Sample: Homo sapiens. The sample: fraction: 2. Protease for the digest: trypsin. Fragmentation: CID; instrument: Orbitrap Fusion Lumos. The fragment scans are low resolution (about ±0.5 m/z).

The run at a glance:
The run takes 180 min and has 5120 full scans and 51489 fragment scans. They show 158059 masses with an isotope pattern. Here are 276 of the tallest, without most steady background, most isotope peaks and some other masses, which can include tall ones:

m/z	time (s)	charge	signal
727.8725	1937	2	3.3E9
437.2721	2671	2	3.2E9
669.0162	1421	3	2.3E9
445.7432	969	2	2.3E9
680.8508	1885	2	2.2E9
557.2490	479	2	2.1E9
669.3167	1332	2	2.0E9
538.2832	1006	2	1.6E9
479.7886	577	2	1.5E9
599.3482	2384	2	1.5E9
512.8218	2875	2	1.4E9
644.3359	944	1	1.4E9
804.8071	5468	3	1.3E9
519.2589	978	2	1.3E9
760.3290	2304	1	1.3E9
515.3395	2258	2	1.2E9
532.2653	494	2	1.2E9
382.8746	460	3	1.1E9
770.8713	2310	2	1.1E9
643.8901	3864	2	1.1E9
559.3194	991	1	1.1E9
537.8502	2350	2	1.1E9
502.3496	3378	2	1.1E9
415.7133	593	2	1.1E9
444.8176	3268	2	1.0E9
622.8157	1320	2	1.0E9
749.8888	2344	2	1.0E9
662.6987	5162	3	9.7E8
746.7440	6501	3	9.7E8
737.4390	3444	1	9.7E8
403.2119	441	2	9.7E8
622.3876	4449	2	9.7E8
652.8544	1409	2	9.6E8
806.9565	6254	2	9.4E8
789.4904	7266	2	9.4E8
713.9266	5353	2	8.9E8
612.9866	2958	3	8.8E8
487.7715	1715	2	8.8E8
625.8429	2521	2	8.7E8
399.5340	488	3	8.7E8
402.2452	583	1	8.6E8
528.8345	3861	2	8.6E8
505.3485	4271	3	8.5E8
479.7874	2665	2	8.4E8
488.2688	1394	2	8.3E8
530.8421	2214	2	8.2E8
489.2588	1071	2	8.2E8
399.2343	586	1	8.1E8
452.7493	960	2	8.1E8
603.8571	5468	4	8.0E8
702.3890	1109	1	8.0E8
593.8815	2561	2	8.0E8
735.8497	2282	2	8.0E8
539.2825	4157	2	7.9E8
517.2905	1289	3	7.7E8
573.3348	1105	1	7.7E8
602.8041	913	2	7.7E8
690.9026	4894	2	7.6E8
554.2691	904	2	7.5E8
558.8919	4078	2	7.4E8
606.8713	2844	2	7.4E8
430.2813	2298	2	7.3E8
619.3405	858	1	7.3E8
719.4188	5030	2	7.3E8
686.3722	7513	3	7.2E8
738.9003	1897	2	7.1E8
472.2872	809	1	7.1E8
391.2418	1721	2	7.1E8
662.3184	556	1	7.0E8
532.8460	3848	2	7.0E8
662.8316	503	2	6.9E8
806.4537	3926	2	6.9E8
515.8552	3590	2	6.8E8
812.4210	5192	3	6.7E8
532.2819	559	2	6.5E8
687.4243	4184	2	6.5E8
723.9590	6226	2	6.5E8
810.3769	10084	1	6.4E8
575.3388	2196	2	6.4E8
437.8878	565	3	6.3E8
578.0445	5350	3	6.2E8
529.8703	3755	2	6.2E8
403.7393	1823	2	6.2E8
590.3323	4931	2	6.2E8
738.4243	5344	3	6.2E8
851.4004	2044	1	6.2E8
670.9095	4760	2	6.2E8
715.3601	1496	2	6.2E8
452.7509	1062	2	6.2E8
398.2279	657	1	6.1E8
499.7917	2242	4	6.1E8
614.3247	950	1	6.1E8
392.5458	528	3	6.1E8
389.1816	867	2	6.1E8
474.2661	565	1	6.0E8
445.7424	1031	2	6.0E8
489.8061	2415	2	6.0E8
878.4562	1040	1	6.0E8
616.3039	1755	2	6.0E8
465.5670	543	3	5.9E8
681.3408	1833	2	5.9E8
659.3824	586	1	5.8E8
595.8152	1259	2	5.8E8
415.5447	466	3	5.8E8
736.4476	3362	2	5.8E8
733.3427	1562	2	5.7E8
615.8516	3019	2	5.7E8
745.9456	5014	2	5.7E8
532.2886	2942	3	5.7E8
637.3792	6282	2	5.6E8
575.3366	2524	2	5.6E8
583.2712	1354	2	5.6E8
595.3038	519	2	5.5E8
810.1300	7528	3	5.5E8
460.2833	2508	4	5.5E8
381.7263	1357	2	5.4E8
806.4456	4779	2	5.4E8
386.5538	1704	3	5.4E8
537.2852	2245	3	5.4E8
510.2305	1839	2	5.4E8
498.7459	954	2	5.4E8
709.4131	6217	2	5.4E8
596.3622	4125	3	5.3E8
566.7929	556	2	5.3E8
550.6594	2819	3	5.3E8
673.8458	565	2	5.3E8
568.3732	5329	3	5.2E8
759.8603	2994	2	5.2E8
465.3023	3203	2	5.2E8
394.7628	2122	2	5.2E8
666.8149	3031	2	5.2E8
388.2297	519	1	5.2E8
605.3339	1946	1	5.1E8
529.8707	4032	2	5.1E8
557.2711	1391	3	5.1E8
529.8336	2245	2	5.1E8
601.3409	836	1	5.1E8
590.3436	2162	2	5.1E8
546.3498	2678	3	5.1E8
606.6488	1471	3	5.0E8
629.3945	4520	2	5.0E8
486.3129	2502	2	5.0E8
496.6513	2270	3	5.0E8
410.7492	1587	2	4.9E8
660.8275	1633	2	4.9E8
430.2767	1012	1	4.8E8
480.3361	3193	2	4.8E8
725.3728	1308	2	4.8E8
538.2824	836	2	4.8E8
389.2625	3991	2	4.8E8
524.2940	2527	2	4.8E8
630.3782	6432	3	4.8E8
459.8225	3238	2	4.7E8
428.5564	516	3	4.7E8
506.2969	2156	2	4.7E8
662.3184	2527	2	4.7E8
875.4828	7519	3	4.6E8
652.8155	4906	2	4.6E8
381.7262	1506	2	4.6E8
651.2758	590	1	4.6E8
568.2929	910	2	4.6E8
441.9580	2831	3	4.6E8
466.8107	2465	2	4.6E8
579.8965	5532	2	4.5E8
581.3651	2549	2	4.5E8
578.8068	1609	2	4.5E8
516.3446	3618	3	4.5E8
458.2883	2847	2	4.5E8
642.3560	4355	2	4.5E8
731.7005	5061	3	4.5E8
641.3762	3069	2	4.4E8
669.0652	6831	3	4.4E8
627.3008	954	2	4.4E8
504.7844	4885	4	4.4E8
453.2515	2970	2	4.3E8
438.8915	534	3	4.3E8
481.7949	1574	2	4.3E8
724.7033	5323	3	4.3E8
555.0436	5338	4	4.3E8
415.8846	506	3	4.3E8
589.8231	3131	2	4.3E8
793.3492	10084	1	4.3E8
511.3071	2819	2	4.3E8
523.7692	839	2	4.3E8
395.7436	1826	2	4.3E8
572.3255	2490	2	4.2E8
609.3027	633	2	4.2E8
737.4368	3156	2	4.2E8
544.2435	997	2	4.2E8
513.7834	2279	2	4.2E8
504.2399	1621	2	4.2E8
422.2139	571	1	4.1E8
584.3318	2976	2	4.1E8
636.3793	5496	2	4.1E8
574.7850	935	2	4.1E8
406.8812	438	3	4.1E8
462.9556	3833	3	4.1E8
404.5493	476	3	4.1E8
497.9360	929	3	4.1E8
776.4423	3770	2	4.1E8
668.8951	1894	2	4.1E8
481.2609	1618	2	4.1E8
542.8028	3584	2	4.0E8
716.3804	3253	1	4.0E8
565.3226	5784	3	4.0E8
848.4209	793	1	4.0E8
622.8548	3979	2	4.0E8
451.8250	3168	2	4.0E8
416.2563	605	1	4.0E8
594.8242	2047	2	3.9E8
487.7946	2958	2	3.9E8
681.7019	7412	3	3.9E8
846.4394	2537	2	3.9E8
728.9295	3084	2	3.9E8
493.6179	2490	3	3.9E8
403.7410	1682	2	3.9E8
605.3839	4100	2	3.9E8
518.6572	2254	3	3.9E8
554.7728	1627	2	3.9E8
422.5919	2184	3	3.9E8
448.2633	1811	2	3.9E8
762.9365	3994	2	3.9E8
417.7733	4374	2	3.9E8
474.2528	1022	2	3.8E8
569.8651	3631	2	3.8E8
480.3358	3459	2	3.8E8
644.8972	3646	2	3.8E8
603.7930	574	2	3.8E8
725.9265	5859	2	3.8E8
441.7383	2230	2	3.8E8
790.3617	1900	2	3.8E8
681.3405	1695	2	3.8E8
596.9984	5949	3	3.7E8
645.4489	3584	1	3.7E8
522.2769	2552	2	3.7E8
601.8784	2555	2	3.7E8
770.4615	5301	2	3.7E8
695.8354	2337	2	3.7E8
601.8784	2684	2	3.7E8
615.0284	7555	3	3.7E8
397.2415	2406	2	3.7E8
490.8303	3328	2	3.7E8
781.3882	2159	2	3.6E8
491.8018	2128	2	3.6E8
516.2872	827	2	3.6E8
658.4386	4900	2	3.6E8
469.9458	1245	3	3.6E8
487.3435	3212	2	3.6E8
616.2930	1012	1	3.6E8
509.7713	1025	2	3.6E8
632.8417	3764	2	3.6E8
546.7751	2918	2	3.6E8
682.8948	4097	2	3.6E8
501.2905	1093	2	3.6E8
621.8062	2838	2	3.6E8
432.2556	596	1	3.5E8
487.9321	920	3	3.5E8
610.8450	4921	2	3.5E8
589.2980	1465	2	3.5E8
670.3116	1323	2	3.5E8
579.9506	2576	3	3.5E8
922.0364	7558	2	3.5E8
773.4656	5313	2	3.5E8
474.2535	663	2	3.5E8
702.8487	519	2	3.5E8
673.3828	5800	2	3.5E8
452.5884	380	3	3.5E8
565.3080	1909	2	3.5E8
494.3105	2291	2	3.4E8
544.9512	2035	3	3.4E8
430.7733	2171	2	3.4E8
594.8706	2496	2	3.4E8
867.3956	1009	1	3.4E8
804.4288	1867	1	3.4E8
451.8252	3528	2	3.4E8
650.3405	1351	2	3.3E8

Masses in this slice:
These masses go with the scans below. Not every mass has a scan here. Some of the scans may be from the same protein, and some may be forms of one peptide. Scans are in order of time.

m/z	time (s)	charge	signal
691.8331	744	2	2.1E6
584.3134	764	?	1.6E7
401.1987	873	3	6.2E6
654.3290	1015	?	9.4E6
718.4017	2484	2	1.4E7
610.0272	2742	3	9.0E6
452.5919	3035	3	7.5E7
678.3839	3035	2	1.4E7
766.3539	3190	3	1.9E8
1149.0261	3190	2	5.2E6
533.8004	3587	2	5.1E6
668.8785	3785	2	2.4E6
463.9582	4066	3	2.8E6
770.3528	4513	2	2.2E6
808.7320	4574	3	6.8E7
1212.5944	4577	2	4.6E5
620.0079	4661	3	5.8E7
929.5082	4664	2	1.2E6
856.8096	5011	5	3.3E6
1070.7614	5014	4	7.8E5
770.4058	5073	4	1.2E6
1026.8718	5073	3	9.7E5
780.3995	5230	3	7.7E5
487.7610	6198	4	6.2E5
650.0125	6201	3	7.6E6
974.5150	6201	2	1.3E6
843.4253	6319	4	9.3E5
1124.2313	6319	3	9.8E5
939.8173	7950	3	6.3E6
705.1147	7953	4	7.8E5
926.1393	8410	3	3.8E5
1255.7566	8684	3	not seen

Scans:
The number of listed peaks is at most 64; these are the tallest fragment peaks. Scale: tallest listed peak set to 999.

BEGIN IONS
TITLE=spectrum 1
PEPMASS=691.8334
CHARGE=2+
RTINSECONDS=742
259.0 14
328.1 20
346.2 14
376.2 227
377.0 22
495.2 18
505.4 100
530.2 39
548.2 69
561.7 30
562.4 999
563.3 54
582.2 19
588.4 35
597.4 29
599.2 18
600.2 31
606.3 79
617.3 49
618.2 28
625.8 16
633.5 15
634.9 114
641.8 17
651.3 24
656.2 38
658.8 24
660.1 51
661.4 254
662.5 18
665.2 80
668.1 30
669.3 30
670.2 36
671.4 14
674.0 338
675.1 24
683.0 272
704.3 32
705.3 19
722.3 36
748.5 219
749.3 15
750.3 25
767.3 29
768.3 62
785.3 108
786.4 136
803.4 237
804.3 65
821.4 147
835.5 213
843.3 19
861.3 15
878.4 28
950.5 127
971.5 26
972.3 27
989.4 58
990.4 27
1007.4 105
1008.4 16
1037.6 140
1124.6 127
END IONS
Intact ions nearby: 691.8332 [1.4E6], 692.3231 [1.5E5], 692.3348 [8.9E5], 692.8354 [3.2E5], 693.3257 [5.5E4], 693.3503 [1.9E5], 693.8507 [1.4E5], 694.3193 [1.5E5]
Fragment ions: 376.2 y1 +K(tmt); 505.4 y2 +E; 562.4 y3 +G; 661.4 y4 +V; 748.5 y5 +S; 835.5 y6 +S; 950.5 y7 +D; 1037.6 y8 +S; 1124.6 y9 +S; 606.3 y10++ +S; 634.9 y11++ +G; 346.2 b4; 548.2 b6 +SD; 722.3 b8 +SS; 821.4 b9 +V; 878.4 b10 +G; 1007.4 b11 +E; 328.1 b4-H2O; 530.2 b6-H2O; 617.3 b7-H2O; 704.3 b8-H2O; 803.4 b9-H2O; 861.3 b10-NH3; 989.4 b11-H2O; 683.0 precursor-H2O++; 563.3 y3 isotope; 662.5 y4 isotope; 749.3 y5 isotope; 1008.4 b11 isotope
Peptide call: NGSSSDSSVGEK(tmt) [high, 99%]
Source protein: Serine/threonine-protein kinase WNK1 (WNK1, Q9H4A3)

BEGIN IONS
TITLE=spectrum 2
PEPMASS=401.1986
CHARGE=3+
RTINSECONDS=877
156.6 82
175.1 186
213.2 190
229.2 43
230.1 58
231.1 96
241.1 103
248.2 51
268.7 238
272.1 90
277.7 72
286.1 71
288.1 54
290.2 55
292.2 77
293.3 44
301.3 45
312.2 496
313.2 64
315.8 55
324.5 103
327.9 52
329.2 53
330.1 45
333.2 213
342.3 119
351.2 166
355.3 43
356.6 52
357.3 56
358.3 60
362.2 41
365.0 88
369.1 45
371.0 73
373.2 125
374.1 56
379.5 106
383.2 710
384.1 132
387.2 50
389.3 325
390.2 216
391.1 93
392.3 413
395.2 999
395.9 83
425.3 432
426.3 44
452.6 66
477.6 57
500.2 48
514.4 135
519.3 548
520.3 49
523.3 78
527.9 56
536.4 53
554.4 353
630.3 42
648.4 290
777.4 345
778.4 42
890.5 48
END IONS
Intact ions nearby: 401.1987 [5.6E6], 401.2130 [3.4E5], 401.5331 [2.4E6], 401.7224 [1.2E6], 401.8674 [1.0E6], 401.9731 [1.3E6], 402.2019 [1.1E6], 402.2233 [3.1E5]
Fragment ions: 175.1 y1 +R; 312.2 y2 +H; 156.6 y2++; 425.3 y3 +L; 213.2 y3++; 554.4 y4 +E; 277.7 y4++; 342.3 y5++ +E; 519.3 b2 +(tmt)-C(cam)E; 648.4 b3 +E; 777.4 b4 +E; 389.3 b4++; 890.5 b5 +L; 514.4 b6++ +H; 536.4 y4-H2O; 268.7 y4-H2O++; 333.2 y5-H2O++; 362.2 a1; 395.2 precursor-H2O+++; 426.3 y3 isotope; 520.3 b2 isotope; 778.4 b4 isotope
Peptide call: (tmt)-C(cam)EEELHR [high, 99%]
Source protein: Zinc finger FYVE domain-containing protein 1 (ZFYVE1, Q9HBF4)

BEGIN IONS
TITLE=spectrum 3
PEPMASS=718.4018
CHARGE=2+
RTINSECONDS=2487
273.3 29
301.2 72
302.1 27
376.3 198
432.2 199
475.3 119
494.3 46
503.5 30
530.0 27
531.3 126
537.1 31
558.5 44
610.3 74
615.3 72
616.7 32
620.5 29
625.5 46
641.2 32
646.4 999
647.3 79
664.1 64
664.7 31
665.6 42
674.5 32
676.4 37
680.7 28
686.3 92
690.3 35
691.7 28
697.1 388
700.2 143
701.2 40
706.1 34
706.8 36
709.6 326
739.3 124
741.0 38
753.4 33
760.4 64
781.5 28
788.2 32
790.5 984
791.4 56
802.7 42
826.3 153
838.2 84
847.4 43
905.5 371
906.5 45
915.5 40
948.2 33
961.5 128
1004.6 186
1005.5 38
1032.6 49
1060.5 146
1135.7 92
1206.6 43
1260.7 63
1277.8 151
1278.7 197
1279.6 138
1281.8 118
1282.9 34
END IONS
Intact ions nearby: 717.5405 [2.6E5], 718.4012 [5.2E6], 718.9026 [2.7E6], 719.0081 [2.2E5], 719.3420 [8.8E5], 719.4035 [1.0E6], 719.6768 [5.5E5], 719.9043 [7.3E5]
Fragment ions: 376.3 y1 +K(tmt); 475.3 y2 +V; 676.4 y4 +SN; 790.5 y6 +GG; 905.5 y7 +D; 1004.6 y8 +V; 1135.7 y9 +M; 301.2 b1 +(tmt)-A; 432.2 b2 +M; 531.3 b3 +V; 646.4 b4 +D; 760.4 b6 +GG; 847.4 b7 +S; 961.5 b8 +N; 1060.5 b9 +V; 686.3 b5-NH3; 273.3 a1; 709.6 precursor-H2O++; 647.3 b4 isotope; 791.4 y6 isotope; 906.5 y7 isotope; 1005.5 y8 isotope
Peptide call: (tmt)-AMVDGGSNVK(tmt) [high, 99%]
Source protein: Golgi-resident adenosine 3',5'-bisphosphate 3'-phosphatase (BPNT2, Q9NX62)

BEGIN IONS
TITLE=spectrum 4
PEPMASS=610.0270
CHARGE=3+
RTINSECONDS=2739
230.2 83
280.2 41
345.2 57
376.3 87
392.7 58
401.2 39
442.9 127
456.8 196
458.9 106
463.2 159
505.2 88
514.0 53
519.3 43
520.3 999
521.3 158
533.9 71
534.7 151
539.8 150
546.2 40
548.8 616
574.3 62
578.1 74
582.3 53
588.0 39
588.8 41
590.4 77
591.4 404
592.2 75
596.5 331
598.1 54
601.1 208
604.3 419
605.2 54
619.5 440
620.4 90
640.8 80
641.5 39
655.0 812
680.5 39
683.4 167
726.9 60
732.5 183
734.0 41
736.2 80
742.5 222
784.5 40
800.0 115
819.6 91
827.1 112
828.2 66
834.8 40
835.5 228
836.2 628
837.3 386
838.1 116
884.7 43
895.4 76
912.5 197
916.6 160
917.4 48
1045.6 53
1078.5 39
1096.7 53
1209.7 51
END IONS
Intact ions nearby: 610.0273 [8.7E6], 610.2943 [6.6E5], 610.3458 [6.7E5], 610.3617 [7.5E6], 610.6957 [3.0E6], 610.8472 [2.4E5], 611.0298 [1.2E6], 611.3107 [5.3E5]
Fragment ions: 376.3 y1 +K(tmt); 463.2 y2 +S; 520.3 y3 +G; 619.5 y4 +V; 732.5 y5 +L; 819.6 y6 +S; 916.6 y7 +P; 458.9 y7++; 742.5 y12++; 345.2 b1 +(tmt)-D; 784.5 b5; 392.7 b5++; 912.5 b6 +Q; 456.8 b6++; 505.2 b7++ +P; 1096.7 b8 +S; 548.8 b8++; 1209.7 b9 +L; 655.0 b10++ +V; 683.4 b11++ +G; 726.9 b12++ +S; 680.5 b4-NH3; 895.4 b6-NH3; 1078.5 b8-H2O; 539.8 b8-H2O++; 596.5 b9-H2O++; 604.3 precursor-H2O+++; 521.3 y3 isotope; 620.4 y4 isotope; 917.4 y7 isotope
Peptide call: (tmt)-DRPVSQPSLVGSK(tmt) [high, 99%]
Source protein: Serine/threonine-protein kinase WNK1 (WNK1, Q9H4A3)

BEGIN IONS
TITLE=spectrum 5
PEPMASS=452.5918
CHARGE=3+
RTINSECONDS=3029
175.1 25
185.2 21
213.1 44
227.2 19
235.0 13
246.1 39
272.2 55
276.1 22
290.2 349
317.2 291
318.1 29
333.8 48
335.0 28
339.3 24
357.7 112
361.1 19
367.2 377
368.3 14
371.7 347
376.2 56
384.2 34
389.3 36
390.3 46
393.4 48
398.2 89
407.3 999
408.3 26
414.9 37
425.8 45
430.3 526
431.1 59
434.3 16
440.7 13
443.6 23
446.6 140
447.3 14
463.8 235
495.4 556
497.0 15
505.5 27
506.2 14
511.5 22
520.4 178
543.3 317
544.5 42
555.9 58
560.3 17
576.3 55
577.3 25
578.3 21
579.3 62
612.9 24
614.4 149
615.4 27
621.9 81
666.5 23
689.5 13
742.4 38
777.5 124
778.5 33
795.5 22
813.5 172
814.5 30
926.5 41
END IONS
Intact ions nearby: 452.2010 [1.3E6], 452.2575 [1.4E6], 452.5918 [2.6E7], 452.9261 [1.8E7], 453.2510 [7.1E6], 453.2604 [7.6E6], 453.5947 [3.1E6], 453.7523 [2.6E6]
Fragment ions: 175.1 y1 +R; 246.1 y2 +A; 317.2 y3 +A; 430.3 y4 +L; 543.3 y5 +I; 272.2 y5++; 614.4 y6 +A; 777.5 y7 +Y; 389.3 y7++; 495.4 y9++ +PD; 367.2 b1 +(tmt)-H; 579.3 b3 +PD; 290.2 b3++; 742.4 b4 +Y; 371.7 b4++; 813.5 b5 +A; 407.3 b5++; 926.5 b6 +I; 463.8 b6++; 520.4 b7++ +L; 555.9 b8++ +A; 398.2 b5-H2O++; 339.3 a1; 368.3 b1 isotope; 431.1 y4 isotope; 544.5 y5 isotope; 615.4 y6 isotope; 778.5 y7 isotope; 814.5 b5 isotope
Peptide call: (tmt)-HPDYAILAAR [high, 99%]
Source protein: Ribonucleoside-diphosphate reductase large subunit (RRM1, P23921)

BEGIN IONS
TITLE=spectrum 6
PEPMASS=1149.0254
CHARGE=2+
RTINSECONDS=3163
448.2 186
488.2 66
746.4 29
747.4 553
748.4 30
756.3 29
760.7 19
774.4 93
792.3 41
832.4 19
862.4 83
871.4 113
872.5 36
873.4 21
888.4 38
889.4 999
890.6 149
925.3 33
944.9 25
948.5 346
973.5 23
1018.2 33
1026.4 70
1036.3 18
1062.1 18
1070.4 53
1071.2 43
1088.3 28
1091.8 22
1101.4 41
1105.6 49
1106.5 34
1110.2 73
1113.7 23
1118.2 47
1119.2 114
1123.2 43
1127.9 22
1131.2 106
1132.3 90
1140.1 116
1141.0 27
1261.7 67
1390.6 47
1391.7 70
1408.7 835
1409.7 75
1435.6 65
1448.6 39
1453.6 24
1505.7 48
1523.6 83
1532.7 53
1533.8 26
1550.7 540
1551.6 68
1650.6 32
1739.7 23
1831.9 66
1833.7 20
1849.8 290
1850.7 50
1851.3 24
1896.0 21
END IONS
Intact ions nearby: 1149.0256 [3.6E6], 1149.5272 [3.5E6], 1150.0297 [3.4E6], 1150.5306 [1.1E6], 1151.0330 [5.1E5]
Fragment ions: 448.2 y4; 747.4 y7 +LAD; 862.4 y8 +D; 1105.6 y10 +NE; 1261.7 y12 +GV; 1408.7 y13 +F; 1523.6 y14 +D; 1739.7 y16 +SE; 948.5 y17++ +R; 774.4 b5; 889.4 b6 +D; 1435.6 b11; 1550.7 b12 +D; 1849.8 b15 +LAD; 1026.4 b17++ +SD; 973.5 y9-H2O; 1390.6 y13-H2O; 1505.7 y14-H2O; 756.3 b5-H2O; 871.4 b6-H2O; 1532.7 b12-H2O; 1831.9 b15-H2O; 746.4 a5; 1140.1 precursor-H2O++; 748.4 y7 isotope; 890.6 b6 isotope; 1106.5 y10 isotope; 1409.7 y13 isotope; 1551.6 b12 isotope; 1850.7 b15 isotope
Peptide call: (tmt)-GDRSEDFGVNEDLADSDAR [high, 99%]
Source protein: Annexin A1 (ANXA1, P04083)

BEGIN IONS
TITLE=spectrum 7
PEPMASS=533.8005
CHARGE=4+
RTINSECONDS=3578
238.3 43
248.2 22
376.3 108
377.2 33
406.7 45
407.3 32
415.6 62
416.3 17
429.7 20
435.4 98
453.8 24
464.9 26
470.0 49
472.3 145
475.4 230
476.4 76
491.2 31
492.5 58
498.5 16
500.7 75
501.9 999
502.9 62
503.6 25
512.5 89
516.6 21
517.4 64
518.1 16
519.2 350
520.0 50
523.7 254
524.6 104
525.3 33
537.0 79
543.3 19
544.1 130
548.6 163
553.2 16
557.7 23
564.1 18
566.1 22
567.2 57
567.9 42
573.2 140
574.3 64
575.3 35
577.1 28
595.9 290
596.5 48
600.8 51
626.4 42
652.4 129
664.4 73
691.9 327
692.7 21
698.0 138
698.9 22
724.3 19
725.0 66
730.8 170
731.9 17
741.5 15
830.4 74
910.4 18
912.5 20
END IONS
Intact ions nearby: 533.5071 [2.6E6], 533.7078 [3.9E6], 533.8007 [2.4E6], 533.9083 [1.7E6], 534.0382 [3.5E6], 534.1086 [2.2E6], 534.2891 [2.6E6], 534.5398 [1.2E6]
Fragment ions: no assignments
Peptide call: unidentified

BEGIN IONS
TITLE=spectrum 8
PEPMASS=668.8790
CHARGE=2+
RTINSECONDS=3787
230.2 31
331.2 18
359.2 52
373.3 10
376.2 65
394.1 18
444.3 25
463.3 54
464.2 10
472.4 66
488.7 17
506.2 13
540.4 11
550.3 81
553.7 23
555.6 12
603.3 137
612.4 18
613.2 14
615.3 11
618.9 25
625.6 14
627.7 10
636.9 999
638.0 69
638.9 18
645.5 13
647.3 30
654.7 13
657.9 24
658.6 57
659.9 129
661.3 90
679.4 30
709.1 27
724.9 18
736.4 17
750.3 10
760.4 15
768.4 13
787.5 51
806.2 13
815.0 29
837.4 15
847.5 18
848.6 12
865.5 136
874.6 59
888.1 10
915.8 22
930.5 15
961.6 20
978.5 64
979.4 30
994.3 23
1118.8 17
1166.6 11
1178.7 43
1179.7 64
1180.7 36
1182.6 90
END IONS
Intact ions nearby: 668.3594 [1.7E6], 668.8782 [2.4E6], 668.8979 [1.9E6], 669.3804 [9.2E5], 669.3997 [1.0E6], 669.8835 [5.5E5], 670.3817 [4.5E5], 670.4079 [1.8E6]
Fragment ions: 376.2 y1 +K(tmt); 463.3 y2 +S; 550.3 y3 +S; 679.4 y4 +E; 865.5 y5 +W; 978.5 y6 +L; 472.4 b2 +(tmt)-EL; 658.6 b3 +W; 787.5 b4 +E; 874.6 b5 +S; 661.3 y4-H2O; 444.3 a2; 659.9 precursor-H2O++; 464.2 y2 isotope; 979.4 y6 isotope
Peptide call: (tmt)-ELWESSK(tmt) [high, 99%]
Source protein: Mitochondrial translation release factor in rescue (MTRFR, Q9H3J6)

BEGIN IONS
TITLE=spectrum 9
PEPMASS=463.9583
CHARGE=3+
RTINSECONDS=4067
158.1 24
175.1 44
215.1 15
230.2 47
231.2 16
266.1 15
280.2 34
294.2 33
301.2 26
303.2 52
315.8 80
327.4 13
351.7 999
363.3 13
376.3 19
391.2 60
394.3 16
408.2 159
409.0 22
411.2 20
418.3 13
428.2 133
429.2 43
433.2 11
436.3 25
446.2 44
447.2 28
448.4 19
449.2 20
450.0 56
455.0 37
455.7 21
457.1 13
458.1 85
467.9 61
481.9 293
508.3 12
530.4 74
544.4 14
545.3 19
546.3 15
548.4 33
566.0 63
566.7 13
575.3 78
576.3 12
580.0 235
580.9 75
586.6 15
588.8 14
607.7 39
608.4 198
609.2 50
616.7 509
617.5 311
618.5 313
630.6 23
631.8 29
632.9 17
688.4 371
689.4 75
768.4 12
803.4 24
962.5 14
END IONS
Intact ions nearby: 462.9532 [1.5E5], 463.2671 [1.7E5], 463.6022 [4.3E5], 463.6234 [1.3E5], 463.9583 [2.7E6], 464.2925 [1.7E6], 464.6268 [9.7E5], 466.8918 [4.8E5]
Fragment ions: 175.1 y1 +R; 428.2 y4 +PVG; 575.3 y5 +F; 688.4 y6 +L; 803.4 y7 +D; 294.2 b1++ +(tmt)-K(tmt); 351.7 b2++ +D; 408.2 b3++ +L; 481.9 b4++ +F; 530.4 b5++ +P; 580.0 b6++ +V; 608.4 b7++ +G; 158.1 y1-NH3; 458.1 precursor-H2O+++; 429.2 y4 isotope; 576.3 y5 isotope; 689.4 y6 isotope
Peptide call: (tmt)-K(tmt)DLFPVGR [high, 99%]
Source protein: Quinone oxidoreductase-like protein 1 (CRYZL1, O95825)

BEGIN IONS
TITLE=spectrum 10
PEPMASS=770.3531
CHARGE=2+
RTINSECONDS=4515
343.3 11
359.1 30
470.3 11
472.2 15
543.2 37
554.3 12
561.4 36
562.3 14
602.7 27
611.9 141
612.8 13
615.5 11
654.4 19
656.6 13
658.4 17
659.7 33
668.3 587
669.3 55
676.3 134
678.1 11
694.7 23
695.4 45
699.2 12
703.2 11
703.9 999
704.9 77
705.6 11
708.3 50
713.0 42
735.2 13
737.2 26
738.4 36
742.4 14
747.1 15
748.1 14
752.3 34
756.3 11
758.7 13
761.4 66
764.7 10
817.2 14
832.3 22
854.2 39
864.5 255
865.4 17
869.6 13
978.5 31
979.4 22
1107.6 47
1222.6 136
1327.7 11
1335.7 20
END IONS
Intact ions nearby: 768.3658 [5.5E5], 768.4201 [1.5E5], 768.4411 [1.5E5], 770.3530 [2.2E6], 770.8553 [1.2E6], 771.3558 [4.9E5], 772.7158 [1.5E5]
Fragment ions: 676.3 y6; 832.3 y8 +GV; 561.4 b3 +(tmt)-SED; 708.3 b4 +F; 864.5 b6 +GV; 978.5 b7 +N; 1107.6 b8 +E; 1222.6 b9 +D; 1335.7 b10 +L; 543.2 b3-H2O; 761.4 precursor-H2O++; 865.4 b6 isotope
Peptide call: (tmt)-SEDFGVNEDLAD [high, 98%]
Source protein: Annexin A1 (ANXA1, P04083)

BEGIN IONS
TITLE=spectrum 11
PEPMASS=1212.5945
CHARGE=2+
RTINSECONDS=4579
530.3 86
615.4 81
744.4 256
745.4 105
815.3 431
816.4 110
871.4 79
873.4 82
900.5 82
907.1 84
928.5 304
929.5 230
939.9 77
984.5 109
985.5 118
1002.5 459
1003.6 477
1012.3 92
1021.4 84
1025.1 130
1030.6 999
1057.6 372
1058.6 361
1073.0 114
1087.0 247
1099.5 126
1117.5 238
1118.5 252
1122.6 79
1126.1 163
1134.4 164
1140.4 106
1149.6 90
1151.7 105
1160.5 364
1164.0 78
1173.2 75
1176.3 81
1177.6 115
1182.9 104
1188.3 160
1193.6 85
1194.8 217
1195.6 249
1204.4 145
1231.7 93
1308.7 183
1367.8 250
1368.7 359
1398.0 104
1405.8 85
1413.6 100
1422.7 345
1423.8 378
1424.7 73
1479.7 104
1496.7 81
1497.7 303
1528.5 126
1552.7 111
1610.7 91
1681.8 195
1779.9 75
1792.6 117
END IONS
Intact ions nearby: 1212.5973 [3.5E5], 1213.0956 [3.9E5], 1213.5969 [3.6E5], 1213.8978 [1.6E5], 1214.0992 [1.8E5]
Fragment ions: 873.4 y7; 1002.5 y8 +E; 1117.5 y9 +D; 1367.8 y11 +HI; 1496.7 y12 +E; 615.4 b3 +(tmt)-EQQ; 744.4 b4 +E; 815.3 b5 +A; 928.5 b6 +I; 1057.6 b7 +E; 1422.7 b10 +HID; 984.5 y8-H2O; 985.5 y8-NH3; 1099.5 y9-H2O; 1479.7 y12-NH3; 1177.6 b8-NH3; 1405.8 b10-NH3; 900.5 a6; 745.4 b4 isotope; 816.4 b5 isotope; 929.5 b6 isotope; 1423.8 b10 isotope
Peptide call: (tmt)-EQQEAIEHIDEVQNEIDR [high, 99%]
Source protein: Isoform 2 of Protein SET (SET, Q01105-2) (or a close relative)

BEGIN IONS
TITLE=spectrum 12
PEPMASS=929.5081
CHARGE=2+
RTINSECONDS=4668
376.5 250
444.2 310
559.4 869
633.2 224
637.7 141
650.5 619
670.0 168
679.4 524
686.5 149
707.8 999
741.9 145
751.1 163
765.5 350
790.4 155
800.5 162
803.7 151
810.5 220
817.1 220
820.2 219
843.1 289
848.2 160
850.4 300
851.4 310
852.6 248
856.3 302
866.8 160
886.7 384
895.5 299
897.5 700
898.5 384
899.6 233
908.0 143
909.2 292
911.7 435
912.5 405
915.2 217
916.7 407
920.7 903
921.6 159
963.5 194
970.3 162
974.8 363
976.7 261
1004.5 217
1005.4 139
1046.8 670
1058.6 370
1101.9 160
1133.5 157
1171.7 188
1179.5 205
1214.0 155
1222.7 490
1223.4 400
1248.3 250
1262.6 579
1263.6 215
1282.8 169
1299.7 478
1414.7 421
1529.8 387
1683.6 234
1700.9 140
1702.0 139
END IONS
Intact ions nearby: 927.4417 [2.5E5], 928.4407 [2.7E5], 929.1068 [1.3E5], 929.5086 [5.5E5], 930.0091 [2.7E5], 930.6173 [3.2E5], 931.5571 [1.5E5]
Fragment ions: 376.5 y1 +K(tmt); 679.4 y3 +FR; 895.5 y5 +SE; 1058.6 y6 +Y; 1171.7 y7 +I; 1299.7 y8 +Q; 650.5 y8++; 1414.7 y9 +D; 707.8 y9++; 1529.8 y10 +D; 765.5 y10++; 444.2 b2 +(tmt)-VD; 559.4 b3 +D; 800.5 b5 +QI; 963.5 b6 +Y; 1179.5 b8 +SE; 741.9 b10++ +FR; 790.4 y4-H2O; 1282.8 y8-NH3; 920.7 precursor-H2O++
Peptide call: (tmt)-VDDQIYSEFRK(tmt) [high, 99%]
Source protein: Protein PBDC1 (PBDC1, Q9BVG4)

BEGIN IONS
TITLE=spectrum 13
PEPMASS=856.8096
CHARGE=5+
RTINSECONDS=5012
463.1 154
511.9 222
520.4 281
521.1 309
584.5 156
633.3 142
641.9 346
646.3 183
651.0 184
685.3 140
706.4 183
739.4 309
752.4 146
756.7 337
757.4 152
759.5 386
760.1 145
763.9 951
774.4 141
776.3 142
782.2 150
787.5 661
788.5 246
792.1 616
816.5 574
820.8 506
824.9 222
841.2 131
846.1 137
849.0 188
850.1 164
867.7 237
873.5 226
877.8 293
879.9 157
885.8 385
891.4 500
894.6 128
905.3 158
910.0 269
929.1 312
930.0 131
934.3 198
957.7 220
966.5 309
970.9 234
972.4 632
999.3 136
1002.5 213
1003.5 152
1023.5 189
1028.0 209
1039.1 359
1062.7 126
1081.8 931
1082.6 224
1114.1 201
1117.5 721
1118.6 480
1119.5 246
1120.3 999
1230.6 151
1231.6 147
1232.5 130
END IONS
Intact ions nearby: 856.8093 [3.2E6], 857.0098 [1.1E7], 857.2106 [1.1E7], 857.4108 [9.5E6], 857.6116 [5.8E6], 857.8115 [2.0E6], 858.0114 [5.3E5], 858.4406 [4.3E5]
Compared with scan 11, this peptide measures about 1855.84 Da heavier. Shared peaks include that scan's y7, y8 and y9.
Fragment ions: 646.3 y5; 774.4 y6 +Q; 873.5 y7 +V; 1002.5 y8 +E; 1117.5 y9 +D; 1230.6 y10 +I; 787.5 b5; 520.4 b7++ +HD; 584.5 b9++ +GA; 641.9 b10++ +D; 706.4 b11++ +E; 739.4 b16+++; 891.4 b20+++; 929.1 b21+++ +I; 788.5 b5 isotope; 1003.5 y8 isotope; 1118.6 y9 isotope; 1231.6 y10 isotope
Peptide call: (tmt)-ELNSNHDGADETSEK(tmt)EQQEAIEHIDEVQNEIDR [high, 99%]
Source protein: Isoform 2 of Protein SET (SET, Q01105-2)

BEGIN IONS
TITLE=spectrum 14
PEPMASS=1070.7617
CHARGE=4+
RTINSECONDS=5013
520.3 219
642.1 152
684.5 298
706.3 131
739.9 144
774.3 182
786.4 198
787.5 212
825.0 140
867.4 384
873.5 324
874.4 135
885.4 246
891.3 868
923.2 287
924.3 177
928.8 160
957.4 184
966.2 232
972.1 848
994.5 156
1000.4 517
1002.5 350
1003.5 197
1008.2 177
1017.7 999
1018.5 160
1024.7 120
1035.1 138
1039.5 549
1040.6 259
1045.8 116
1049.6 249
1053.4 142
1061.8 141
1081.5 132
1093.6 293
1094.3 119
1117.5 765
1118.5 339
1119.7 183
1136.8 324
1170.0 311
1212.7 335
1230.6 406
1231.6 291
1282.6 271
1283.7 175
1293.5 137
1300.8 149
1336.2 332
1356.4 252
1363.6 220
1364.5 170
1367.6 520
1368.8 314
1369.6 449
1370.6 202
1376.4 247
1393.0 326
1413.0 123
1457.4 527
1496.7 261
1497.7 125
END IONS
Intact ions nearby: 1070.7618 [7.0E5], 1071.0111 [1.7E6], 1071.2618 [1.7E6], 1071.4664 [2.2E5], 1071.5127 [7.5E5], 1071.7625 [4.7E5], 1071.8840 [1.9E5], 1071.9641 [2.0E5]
The same neutral mass as scan 13, at another charge and at about the same time. Recurring here: scan 13's b7++, b11++, b20+++, y6, y7, y8, y9 and y10.
Fragment ions: 774.3 y6; 873.5 y7 +V; 1002.5 y8 +E; 1117.5 y9 +D; 1230.6 y10 +I; 1367.6 y11 +H; 684.5 y11++; 1496.7 y12 +E; 957.4 y22+++; 1000.4 y23+++ +E; 1081.5 y26+++ +GAD; 787.5 b5; 1039.5 b7 +HD; 520.3 b7++; 1282.6 b10 +GAD; 706.3 b11++ +E; 1300.8 b19++; 867.4 b19+++; 1336.2 b20++ +A; 891.3 b20+++; 1393.0 b21++ +I; 1457.4 b22++ +E; 972.1 b22+++; 1017.7 b23+++ +H; 1136.8 b26+++ +IDE; 1369.6 b32+++; 1024.7 y17-H2O++; 874.4 y7 isotope; 1003.5 y8 isotope; 1040.6 b7 isotope; 1118.5 y9 isotope; 1231.6 y10 isotope; 1283.7 b10 isotope; 1497.7 y12 isotope
Peptide call: (tmt)-ELNSNHDGADETSEK(tmt)EQQEAIEHIDEVQNEIDR [high, 99%]
Source protein: Isoform 2 of Protein SET (SET, Q01105-2)

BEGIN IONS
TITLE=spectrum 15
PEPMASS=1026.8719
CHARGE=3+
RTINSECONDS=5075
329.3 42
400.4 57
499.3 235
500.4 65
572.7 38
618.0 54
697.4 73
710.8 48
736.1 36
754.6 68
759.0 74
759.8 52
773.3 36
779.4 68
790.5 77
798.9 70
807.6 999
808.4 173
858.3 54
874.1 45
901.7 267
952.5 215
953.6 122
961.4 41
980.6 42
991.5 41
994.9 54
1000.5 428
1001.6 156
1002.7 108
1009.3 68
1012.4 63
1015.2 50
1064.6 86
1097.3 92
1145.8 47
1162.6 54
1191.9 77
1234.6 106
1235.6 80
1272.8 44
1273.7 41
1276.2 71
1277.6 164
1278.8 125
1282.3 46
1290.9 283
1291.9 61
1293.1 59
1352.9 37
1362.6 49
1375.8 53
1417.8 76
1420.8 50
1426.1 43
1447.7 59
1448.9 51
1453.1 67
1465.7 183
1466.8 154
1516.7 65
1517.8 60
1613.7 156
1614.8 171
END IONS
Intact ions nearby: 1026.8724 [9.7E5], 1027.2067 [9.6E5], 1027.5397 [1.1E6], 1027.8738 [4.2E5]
Fragment ions: 790.5 y7; 1000.5 y9 +PL; 1234.6 y11 +PH; 1362.6 y13 +GA; 1516.7 y15 +PG; 759.0 y15++; 1613.7 y16 +P; 807.6 y16++; 901.7 y18++ +ST; 1290.9 y26++; 1375.8 y28++ +AV; 329.3 b1 +(tmt)-V; 499.3 b3 +AV; 697.4 b5 +PT; 952.5 b8 +GPT; 1162.6 b10 +PL; 1277.6 b11 +D; 1465.7 b13 +ST; 1352.9 b26++; 1447.7 b13-H2O; 500.4 b3 isotope; 953.6 b8 isotope; 1001.6 y9 isotope; 1235.6 y11 isotope; 1278.8 b11 isotope; 1448.9 b13-H2O isotope; 1466.8 b13 isotope; 1517.8 y15 isotope; 1614.8 y16 isotope
Peptide call: (tmt)-VAVPTGPTPLDSTPPGGAPHPLTGQEEAR [high, 99%]
Source protein: Ubiquitin carboxyl-terminal hydrolase 19 (USP19, O94966)

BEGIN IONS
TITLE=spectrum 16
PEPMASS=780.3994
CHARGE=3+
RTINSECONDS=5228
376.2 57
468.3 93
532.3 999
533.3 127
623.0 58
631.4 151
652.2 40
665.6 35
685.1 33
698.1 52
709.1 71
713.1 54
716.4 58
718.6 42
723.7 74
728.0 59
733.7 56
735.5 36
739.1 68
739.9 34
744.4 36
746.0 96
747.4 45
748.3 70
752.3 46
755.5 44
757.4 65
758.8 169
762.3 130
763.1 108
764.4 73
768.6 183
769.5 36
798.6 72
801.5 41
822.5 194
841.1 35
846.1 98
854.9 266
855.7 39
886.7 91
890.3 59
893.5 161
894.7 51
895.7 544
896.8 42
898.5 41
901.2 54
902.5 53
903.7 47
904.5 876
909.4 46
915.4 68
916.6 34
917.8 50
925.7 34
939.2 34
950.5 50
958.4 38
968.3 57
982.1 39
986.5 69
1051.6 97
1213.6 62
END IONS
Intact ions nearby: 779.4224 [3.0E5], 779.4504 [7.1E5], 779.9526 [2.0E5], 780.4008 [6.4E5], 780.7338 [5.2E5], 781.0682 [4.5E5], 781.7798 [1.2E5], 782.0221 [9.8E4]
Fragment ions: 532.3 y4; 631.4 y5 +V; 744.4 y6 +L; 801.5 y7 +G; 915.4 y8 +N; 822.5 b6; 893.5 b7 +A; 950.5 b8 +G; 1051.6 b9 +T; 854.9 b16++; 904.5 b17++ +V; 898.5 y8-NH3; 846.1 b16-H2O++; 895.7 b17-H2O++; 533.3 y4 isotope; 894.7 b7 isotope; 916.6 y8 isotope
Peptide call: (tmt)-ATGSYIAGTN(deam)GNSNGLVPM(ox)LR [low, 60%]; alternatively (tmt)-ATGSYIAGTNGNSN(deam)GLVPM(ox)LR [very low, 25%]; alternatively (tmt)-ATGSYIAGTNGN(deam)SNGLVPM(ox)LR [very low, 10%]
These differ only in where the modification sits.
Source protein: Ribonucleoside-diphosphate reductase large subunit (RRM1, P23921)

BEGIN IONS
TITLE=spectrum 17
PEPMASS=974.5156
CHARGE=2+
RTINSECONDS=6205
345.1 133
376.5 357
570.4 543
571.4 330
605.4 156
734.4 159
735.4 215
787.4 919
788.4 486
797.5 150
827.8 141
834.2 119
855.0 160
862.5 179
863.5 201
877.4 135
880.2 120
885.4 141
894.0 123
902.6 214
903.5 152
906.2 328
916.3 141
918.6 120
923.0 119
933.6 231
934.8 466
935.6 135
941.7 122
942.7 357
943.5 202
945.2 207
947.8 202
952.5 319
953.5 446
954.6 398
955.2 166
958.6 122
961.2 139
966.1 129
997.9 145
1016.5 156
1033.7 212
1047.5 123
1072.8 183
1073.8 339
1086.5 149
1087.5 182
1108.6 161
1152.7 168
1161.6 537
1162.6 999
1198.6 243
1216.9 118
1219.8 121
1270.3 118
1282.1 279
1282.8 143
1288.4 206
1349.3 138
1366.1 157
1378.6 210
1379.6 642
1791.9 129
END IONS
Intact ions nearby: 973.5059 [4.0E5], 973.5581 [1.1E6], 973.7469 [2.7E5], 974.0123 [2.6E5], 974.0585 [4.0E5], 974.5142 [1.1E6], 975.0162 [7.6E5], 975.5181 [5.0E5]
Fragment ions: 376.5 y1 +K(tmt); 570.4 y3 +PP; 787.4 y5 +GC(cam); 902.6 y6 +D; 1086.5 y8 +AL; 345.1 b1 +(tmt)-D; 605.4 b3 +LF; 734.4 b4 +E; 862.5 b5 +Q; 933.6 b6 +A; 1161.6 b8 +LD; 1378.6 b10 +GC(cam); 885.4 y6-NH3; 788.4 y5 isotope; 903.5 y6 isotope
Peptide call: (tmt)-DLFEQALDGC(cam)PPK(tmt) [high, 99%]
Source protein: Pre-mRNA-splicing factor SYF1 (XAB2, Q9HCS7)

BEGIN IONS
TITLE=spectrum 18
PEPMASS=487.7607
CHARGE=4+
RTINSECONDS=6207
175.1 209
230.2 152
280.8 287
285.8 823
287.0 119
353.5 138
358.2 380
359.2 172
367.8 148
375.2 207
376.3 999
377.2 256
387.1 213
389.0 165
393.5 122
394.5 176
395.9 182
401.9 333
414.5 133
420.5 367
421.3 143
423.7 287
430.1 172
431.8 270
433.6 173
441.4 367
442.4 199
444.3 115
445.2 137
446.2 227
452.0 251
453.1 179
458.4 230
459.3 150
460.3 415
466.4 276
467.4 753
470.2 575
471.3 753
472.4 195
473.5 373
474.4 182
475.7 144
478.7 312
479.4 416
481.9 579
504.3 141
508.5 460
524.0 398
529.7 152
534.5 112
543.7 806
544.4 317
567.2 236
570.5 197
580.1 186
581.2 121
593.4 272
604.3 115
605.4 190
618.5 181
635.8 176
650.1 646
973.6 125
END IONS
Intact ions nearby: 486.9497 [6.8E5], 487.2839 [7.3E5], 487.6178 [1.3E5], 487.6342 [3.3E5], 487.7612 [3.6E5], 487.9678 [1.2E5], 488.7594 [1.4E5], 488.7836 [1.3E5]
Same neutral mass as scan 17, in a different charge state and at about the same time. Recurring here: that scan's b3, y1 and y3.
Fragment ions: 376.3 y1 +K(tmt); 473.5 y2 +P; 570.5 y3 +P; 285.8 y3++; 452.0 y6++ +DGC(cam); 508.5 y7++ +L; 543.7 y8++ +A; 458.4 b2 +(tmt)-DL; 605.4 b3 +F; 467.4 b6++ +EQA; 524.0 b7++ +L; 358.2 y1-H2O; 377.2 y1 isotope
Peptide call: (tmt)-DLFEQALDGC(cam)PPK(tmt) [high, 99%]
Source protein: Pre-mRNA-splicing factor SYF1 (XAB2, Q9HCS7)

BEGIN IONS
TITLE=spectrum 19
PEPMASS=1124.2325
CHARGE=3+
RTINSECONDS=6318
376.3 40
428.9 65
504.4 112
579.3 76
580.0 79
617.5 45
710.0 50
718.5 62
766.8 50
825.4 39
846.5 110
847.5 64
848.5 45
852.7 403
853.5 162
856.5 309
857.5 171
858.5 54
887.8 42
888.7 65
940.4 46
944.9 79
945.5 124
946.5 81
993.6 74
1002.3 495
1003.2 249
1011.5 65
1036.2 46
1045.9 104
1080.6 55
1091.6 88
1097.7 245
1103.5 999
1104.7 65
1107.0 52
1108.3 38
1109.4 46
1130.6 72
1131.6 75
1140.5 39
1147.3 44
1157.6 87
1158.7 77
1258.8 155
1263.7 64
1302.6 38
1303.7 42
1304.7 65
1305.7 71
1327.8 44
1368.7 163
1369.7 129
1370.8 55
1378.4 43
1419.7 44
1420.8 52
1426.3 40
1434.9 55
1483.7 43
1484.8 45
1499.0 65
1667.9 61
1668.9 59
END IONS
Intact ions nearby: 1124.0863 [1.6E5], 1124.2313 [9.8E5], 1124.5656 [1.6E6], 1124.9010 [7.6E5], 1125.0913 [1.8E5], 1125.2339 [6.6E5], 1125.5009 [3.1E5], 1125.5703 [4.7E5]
Fragment ions: 376.3 y1 +K(tmt); 504.4 y2 +Q; 617.5 y3 +I; 718.5 y4 +T; 846.5 y5 +Q; 993.6 y6 +M(ox); 1080.6 y7 +S; 1368.7 y10 +SSN; 1483.7 y11 +D; 1667.9 y13 +AL; 856.5 b5; 428.9 b5++; 1157.6 b8 +GED; 579.3 b8++; 1304.7 b9 +F; 710.0 b10++ +N; 852.7 b13++ +LGD; 1002.3 b16++ +ALD; 1045.9 b17++ +S; 825.4 y13-H2O++; 1140.5 b8-NH3; 847.5 y5 isotope; 857.5 b5 isotope; 1158.7 b8 isotope; 1369.7 y10 isotope; 1668.9 y13 isotope
Peptide call: (tmt)-RLLEDGEDFNLGDALDSSNSM(ox)QTIQK(tmt) [high, 99%]
Source protein: Keratin, type I cytoskeletal 18 (KRT18, P05783) (or a close relative)

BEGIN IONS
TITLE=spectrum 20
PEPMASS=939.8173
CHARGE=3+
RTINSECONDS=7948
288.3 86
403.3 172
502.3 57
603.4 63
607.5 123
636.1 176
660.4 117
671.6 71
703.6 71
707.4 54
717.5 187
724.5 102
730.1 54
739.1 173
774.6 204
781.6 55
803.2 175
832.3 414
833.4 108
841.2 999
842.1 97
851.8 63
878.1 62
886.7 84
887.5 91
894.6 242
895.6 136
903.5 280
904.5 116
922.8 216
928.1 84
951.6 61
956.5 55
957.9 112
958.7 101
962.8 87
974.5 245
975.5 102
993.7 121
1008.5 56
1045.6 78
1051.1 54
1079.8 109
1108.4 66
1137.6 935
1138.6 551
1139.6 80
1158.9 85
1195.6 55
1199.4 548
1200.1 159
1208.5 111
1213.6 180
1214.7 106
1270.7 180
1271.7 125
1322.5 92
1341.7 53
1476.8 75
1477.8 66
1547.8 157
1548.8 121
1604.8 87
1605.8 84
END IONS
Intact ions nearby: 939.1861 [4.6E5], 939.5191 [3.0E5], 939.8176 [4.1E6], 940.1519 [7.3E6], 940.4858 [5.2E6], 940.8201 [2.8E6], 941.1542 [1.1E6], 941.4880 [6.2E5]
Fragment ions: 288.3 y2 +LR; 403.3 y3 +D; 502.3 y4 +V; 603.4 y5 +T; 660.4 y6 +G; 717.5 y7 +G; 832.3 y8 +D; 903.5 y9 +A; 974.5 y10 +A; 1045.6 y11 +A; 1213.6 y13 +PA; 607.5 y13++; 1270.7 y14 +G; 636.1 y14++; 1341.7 y15 +A; 671.6 y15++; 841.2 y20++; 962.8 y23++ +GGE; 724.5 b4; 781.6 b5 +G; 894.6 b6 +L; 951.6 b7 +G; 1008.5 b8 +G; 1137.6 b9 +E; 703.6 b13++; 1476.8 b14 +A; 739.1 b14++; 1547.8 b15 +A; 774.6 b15++; 1604.8 b16 +G; 803.2 b16++; 851.8 b17++ +P; 922.8 b19++ +AA; 957.9 b20++ +A; 993.7 b21++ +A; 1051.1 b22++ +D; 1079.8 b23++ +G; 1108.4 b24++ +G; 1158.9 b25++ +T; 1208.5 b26++ +V; 1322.5 b28++ +DL; 956.5 y10-H2O; 1195.6 y13-H2O; 730.1 b14-H2O++; 878.1 b18-H2O++; 1199.4 b26-H2O++; 833.4 y8 isotope; 895.6 b6 isotope; 904.5 y9 isotope; 975.5 y10 isotope; 1138.6 b9 isotope; 1214.7 y13 isotope; 1271.7 y14 isotope; 1477.8 b14 isotope; 1548.8 b15 isotope; 1605.8 b16 isotope
Peptide call: (tmt)-FSLFGLGGEPGGGAAGPAAAADGGTVDLR [high, 99%]
Source protein: Golgi-resident adenosine 3',5'-bisphosphate 3'-phosphatase (BPNT2, Q9NX62)

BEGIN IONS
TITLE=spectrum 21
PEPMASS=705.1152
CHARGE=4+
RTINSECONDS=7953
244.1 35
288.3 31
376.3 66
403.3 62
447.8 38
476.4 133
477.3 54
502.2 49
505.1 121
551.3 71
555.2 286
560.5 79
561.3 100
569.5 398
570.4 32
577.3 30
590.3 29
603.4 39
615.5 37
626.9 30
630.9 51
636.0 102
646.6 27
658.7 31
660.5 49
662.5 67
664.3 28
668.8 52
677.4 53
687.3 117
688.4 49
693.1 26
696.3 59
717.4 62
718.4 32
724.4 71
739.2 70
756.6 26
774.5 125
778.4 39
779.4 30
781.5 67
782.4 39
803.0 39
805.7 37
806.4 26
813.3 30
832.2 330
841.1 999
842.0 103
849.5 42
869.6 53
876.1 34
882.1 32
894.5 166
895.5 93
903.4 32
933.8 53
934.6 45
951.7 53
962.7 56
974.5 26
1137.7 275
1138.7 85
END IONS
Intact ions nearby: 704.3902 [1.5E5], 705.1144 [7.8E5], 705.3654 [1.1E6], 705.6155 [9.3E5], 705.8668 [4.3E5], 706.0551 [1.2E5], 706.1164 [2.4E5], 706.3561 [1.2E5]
Same neutral mass as scan 20, in a different charge state and at about the same time. The peaks in common include that scan's y5, y6, y7, y8, y9, y10, y14++ and y20++.
Fragment ions: 288.3 y2 +LR; 403.3 y3 +D; 502.2 y4 +V; 603.4 y5 +T; 660.5 y6 +G; 717.4 y7 +G; 832.2 y8 +D; 903.4 y9 +A; 974.5 y10 +A; 636.0 y14++; 841.1 y20++; 577.3 b3 +(tmt)-FSL; 724.4 b4 +F; 781.5 b5 +G; 894.5 b6 +L; 951.7 b7 +G; 476.4 b7++; 505.1 b8++ +G; 1137.7 b9 +E; 569.5 b9++; 774.5 b15++; 718.4 y7 isotope; 782.4 b5 isotope; 895.5 b6 isotope; 1138.7 b9 isotope
Peptide call: (tmt)-FSLFGLGGEPGGGAAGPAAAADGGTVDLR [high, 99%]
Source protein: Golgi-resident adenosine 3',5'-bisphosphate 3'-phosphatase (BPNT2, Q9NX62)

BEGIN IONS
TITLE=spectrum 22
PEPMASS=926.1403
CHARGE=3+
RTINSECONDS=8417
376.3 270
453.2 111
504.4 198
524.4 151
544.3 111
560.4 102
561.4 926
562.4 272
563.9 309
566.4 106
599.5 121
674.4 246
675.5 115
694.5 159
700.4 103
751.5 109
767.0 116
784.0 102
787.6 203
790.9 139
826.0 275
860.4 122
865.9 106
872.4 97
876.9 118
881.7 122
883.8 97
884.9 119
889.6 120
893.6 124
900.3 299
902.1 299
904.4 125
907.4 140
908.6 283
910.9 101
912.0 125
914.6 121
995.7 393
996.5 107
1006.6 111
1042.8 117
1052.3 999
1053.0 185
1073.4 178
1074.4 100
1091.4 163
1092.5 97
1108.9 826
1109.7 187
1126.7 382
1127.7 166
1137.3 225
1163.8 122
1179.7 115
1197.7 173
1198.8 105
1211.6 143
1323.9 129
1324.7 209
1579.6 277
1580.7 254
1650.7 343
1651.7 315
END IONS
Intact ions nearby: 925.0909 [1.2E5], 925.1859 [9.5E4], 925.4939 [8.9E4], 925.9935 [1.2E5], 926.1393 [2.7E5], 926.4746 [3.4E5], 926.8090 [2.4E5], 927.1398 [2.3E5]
Fragment ions: 376.3 y1 +K(tmt); 504.4 y2 +Q; 561.4 y3 +G; 674.4 y4 +L; 787.6 y5 +L; 1126.7 y8 +PEI; 563.9 y8++; 1197.7 y9 +A; 599.5 y9++; 1042.8 y16++; 1091.4 b7; 1579.6 b11; 1650.7 b12 +A; 826.0 b12++; 995.7 b15++ +PEI; 1052.3 b16++ +L; 1108.9 b17++ +L; 1137.3 b18++ +G; 1179.7 y9-H2O; 1073.4 b7-H2O; 893.6 precursor-H3PO4+++; 562.4 y3 isotope; 675.5 y4 isotope; 1092.5 b7 isotope; 1127.7 y8 isotope; 1198.8 y9 isotope; 1580.7 b11 isotope; 1651.7 b12 isotope
Peptide call: (tmt)-TNTFC(cam)GT(ph)PDYIAPEILLGQK(tmt) [low, 40%]; alternatively (tmt)-TNT(ph)FC(cam)GTPDYIAPEILLGQK(tmt) [very low, 35%]; alternatively (tmt)-T(ph)NTFC(cam)GTPDYIAPEILLGQK(tmt) [very low, 15%]
These differ only in where the modification sits.
Source protein: Protein kinase C theta type (PRKCQ, Q04759)

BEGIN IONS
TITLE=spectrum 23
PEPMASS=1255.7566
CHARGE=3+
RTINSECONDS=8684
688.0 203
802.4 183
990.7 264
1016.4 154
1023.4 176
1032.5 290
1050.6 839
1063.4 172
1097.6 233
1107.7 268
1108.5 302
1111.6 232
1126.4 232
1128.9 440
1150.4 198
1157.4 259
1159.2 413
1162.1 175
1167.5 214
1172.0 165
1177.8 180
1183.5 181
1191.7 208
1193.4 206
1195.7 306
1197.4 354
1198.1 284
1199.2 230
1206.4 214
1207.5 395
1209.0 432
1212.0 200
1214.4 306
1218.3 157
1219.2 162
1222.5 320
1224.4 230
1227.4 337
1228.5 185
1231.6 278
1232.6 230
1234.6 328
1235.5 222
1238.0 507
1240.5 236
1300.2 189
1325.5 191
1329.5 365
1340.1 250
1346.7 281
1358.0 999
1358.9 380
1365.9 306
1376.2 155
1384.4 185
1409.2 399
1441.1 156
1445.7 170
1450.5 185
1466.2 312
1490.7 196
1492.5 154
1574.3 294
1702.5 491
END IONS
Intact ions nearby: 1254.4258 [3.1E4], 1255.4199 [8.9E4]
Fragment ions: no assignments
Peptide call: unassigned

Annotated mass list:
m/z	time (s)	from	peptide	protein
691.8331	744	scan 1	NGSSSDSSVGEK(tmt)	WNK1
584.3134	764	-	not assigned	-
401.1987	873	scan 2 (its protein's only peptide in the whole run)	(tmt)-C(cam)EEELHR	ZFYVE1 (rests on one peptide)
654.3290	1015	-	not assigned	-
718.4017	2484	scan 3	(tmt)-AMVDGGSNVK(tmt)	BPNT2
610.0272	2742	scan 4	(tmt)-DRPVSQPSLVGSK(tmt)	WNK1
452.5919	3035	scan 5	(tmt)-HPDYAILAAR	RRM1
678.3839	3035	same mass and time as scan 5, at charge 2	(tmt)-HPDYAILAAR	RRM1
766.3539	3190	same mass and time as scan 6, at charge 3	(tmt)-GDRSEDFGVNEDLADSDAR	ANXA1
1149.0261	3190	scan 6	(tmt)-GDRSEDFGVNEDLADSDAR	ANXA1
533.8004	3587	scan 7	not assigned	-
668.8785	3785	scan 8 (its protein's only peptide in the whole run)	(tmt)-ELWESSK(tmt)	MTRFR (rests on one peptide)
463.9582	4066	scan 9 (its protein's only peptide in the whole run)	(tmt)-K(tmt)DLFPVGR	CRYZL1 (rests on one peptide)
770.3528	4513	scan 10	(tmt)-SEDFGVNEDLAD	ANXA1
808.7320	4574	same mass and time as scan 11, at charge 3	(tmt)-EQQEAIEHIDEVQNEIDR	SET (or a close relative)
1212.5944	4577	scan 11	(tmt)-EQQEAIEHIDEVQNEIDR	SET (or a close relative)
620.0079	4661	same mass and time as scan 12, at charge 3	(tmt)-VDDQIYSEFRK(tmt)	PBDC1
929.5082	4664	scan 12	(tmt)-VDDQIYSEFRK(tmt)	PBDC1
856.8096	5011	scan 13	(tmt)-ELNSNHDGADETSEK(tmt)EQQEAIEHIDEVQNEIDR	SET
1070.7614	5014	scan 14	(tmt)-ELNSNHDGADETSEK(tmt)EQQEAIEHIDEVQNEIDR	SET
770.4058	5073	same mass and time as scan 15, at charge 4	(tmt)-VAVPTGPTPLDSTPPGGAPHPLTGQEEAR	USP19
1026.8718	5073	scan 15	(tmt)-VAVPTGPTPLDSTPPGGAPHPLTGQEEAR	USP19
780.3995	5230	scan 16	(tmt)-ATGSYIAGTN(deam)GNSNGLVPM(ox)LR (site uncertain)	RRM1
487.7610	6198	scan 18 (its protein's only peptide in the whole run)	(tmt)-DLFEQALDGC(cam)PPK(tmt)	XAB2 (rests on one peptide)
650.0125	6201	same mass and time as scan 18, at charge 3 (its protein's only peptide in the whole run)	(tmt)-DLFEQALDGC(cam)PPK(tmt)	XAB2 (rests on one peptide)
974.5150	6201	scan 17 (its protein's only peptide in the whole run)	(tmt)-DLFEQALDGC(cam)PPK(tmt)	XAB2 (rests on one peptide)
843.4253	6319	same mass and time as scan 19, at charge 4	(tmt)-RLLEDGEDFNLGDALDSSNSM(ox)QTIQK(tmt)	KRT18 (or a close relative)
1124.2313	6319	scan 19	(tmt)-RLLEDGEDFNLGDALDSSNSM(ox)QTIQK(tmt)	KRT18 (or a close relative)
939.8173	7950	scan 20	(tmt)-FSLFGLGGEPGGGAAGPAAAADGGTVDLR	BPNT2
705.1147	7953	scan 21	(tmt)-FSLFGLGGEPGGGAAGPAAAADGGTVDLR	BPNT2
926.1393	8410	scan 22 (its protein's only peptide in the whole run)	(tmt)-TNTFC(cam)GT(ph)PDYIAPEILLGQK(tmt) (site uncertain)	PRKCQ (rests on one peptide)
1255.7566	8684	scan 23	not assigned	-

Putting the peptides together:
- Scans 1 and 4: 2 peptides of Serine/threonine-protein kinase WNK1 (WNK1, Q9H4A3). These scans cover residues 27-38 and 163-175 of its 2382 residues.
- Scans 3, 20 and 21: 2 peptides of Golgi-resident adenosine 3',5'-bisphosphate 3'-phosphatase (BPNT2, Q9NX62). These scans cover residues 36-64 and 218-227 of its 359 residues.
- Scans 5 and 16: 2 peptides of Ribonucleoside-diphosphate reductase large subunit (RRM1, P23921). These scans cover residues 71-80 and 257-277 of its 792 residues.
- Scans 6 and 10: 2 peptides of Annexin A1 (ANXA1, P04083). These scans cover residues 186-204 of its 346 residues.
- Scans 11, 13 and 14: 2 peptides of Isoform 2 of Protein SET (SET, Q01105-2). These scans cover residues 12-44 of its 277 residues. 1 of the peptides could also come from a close relative.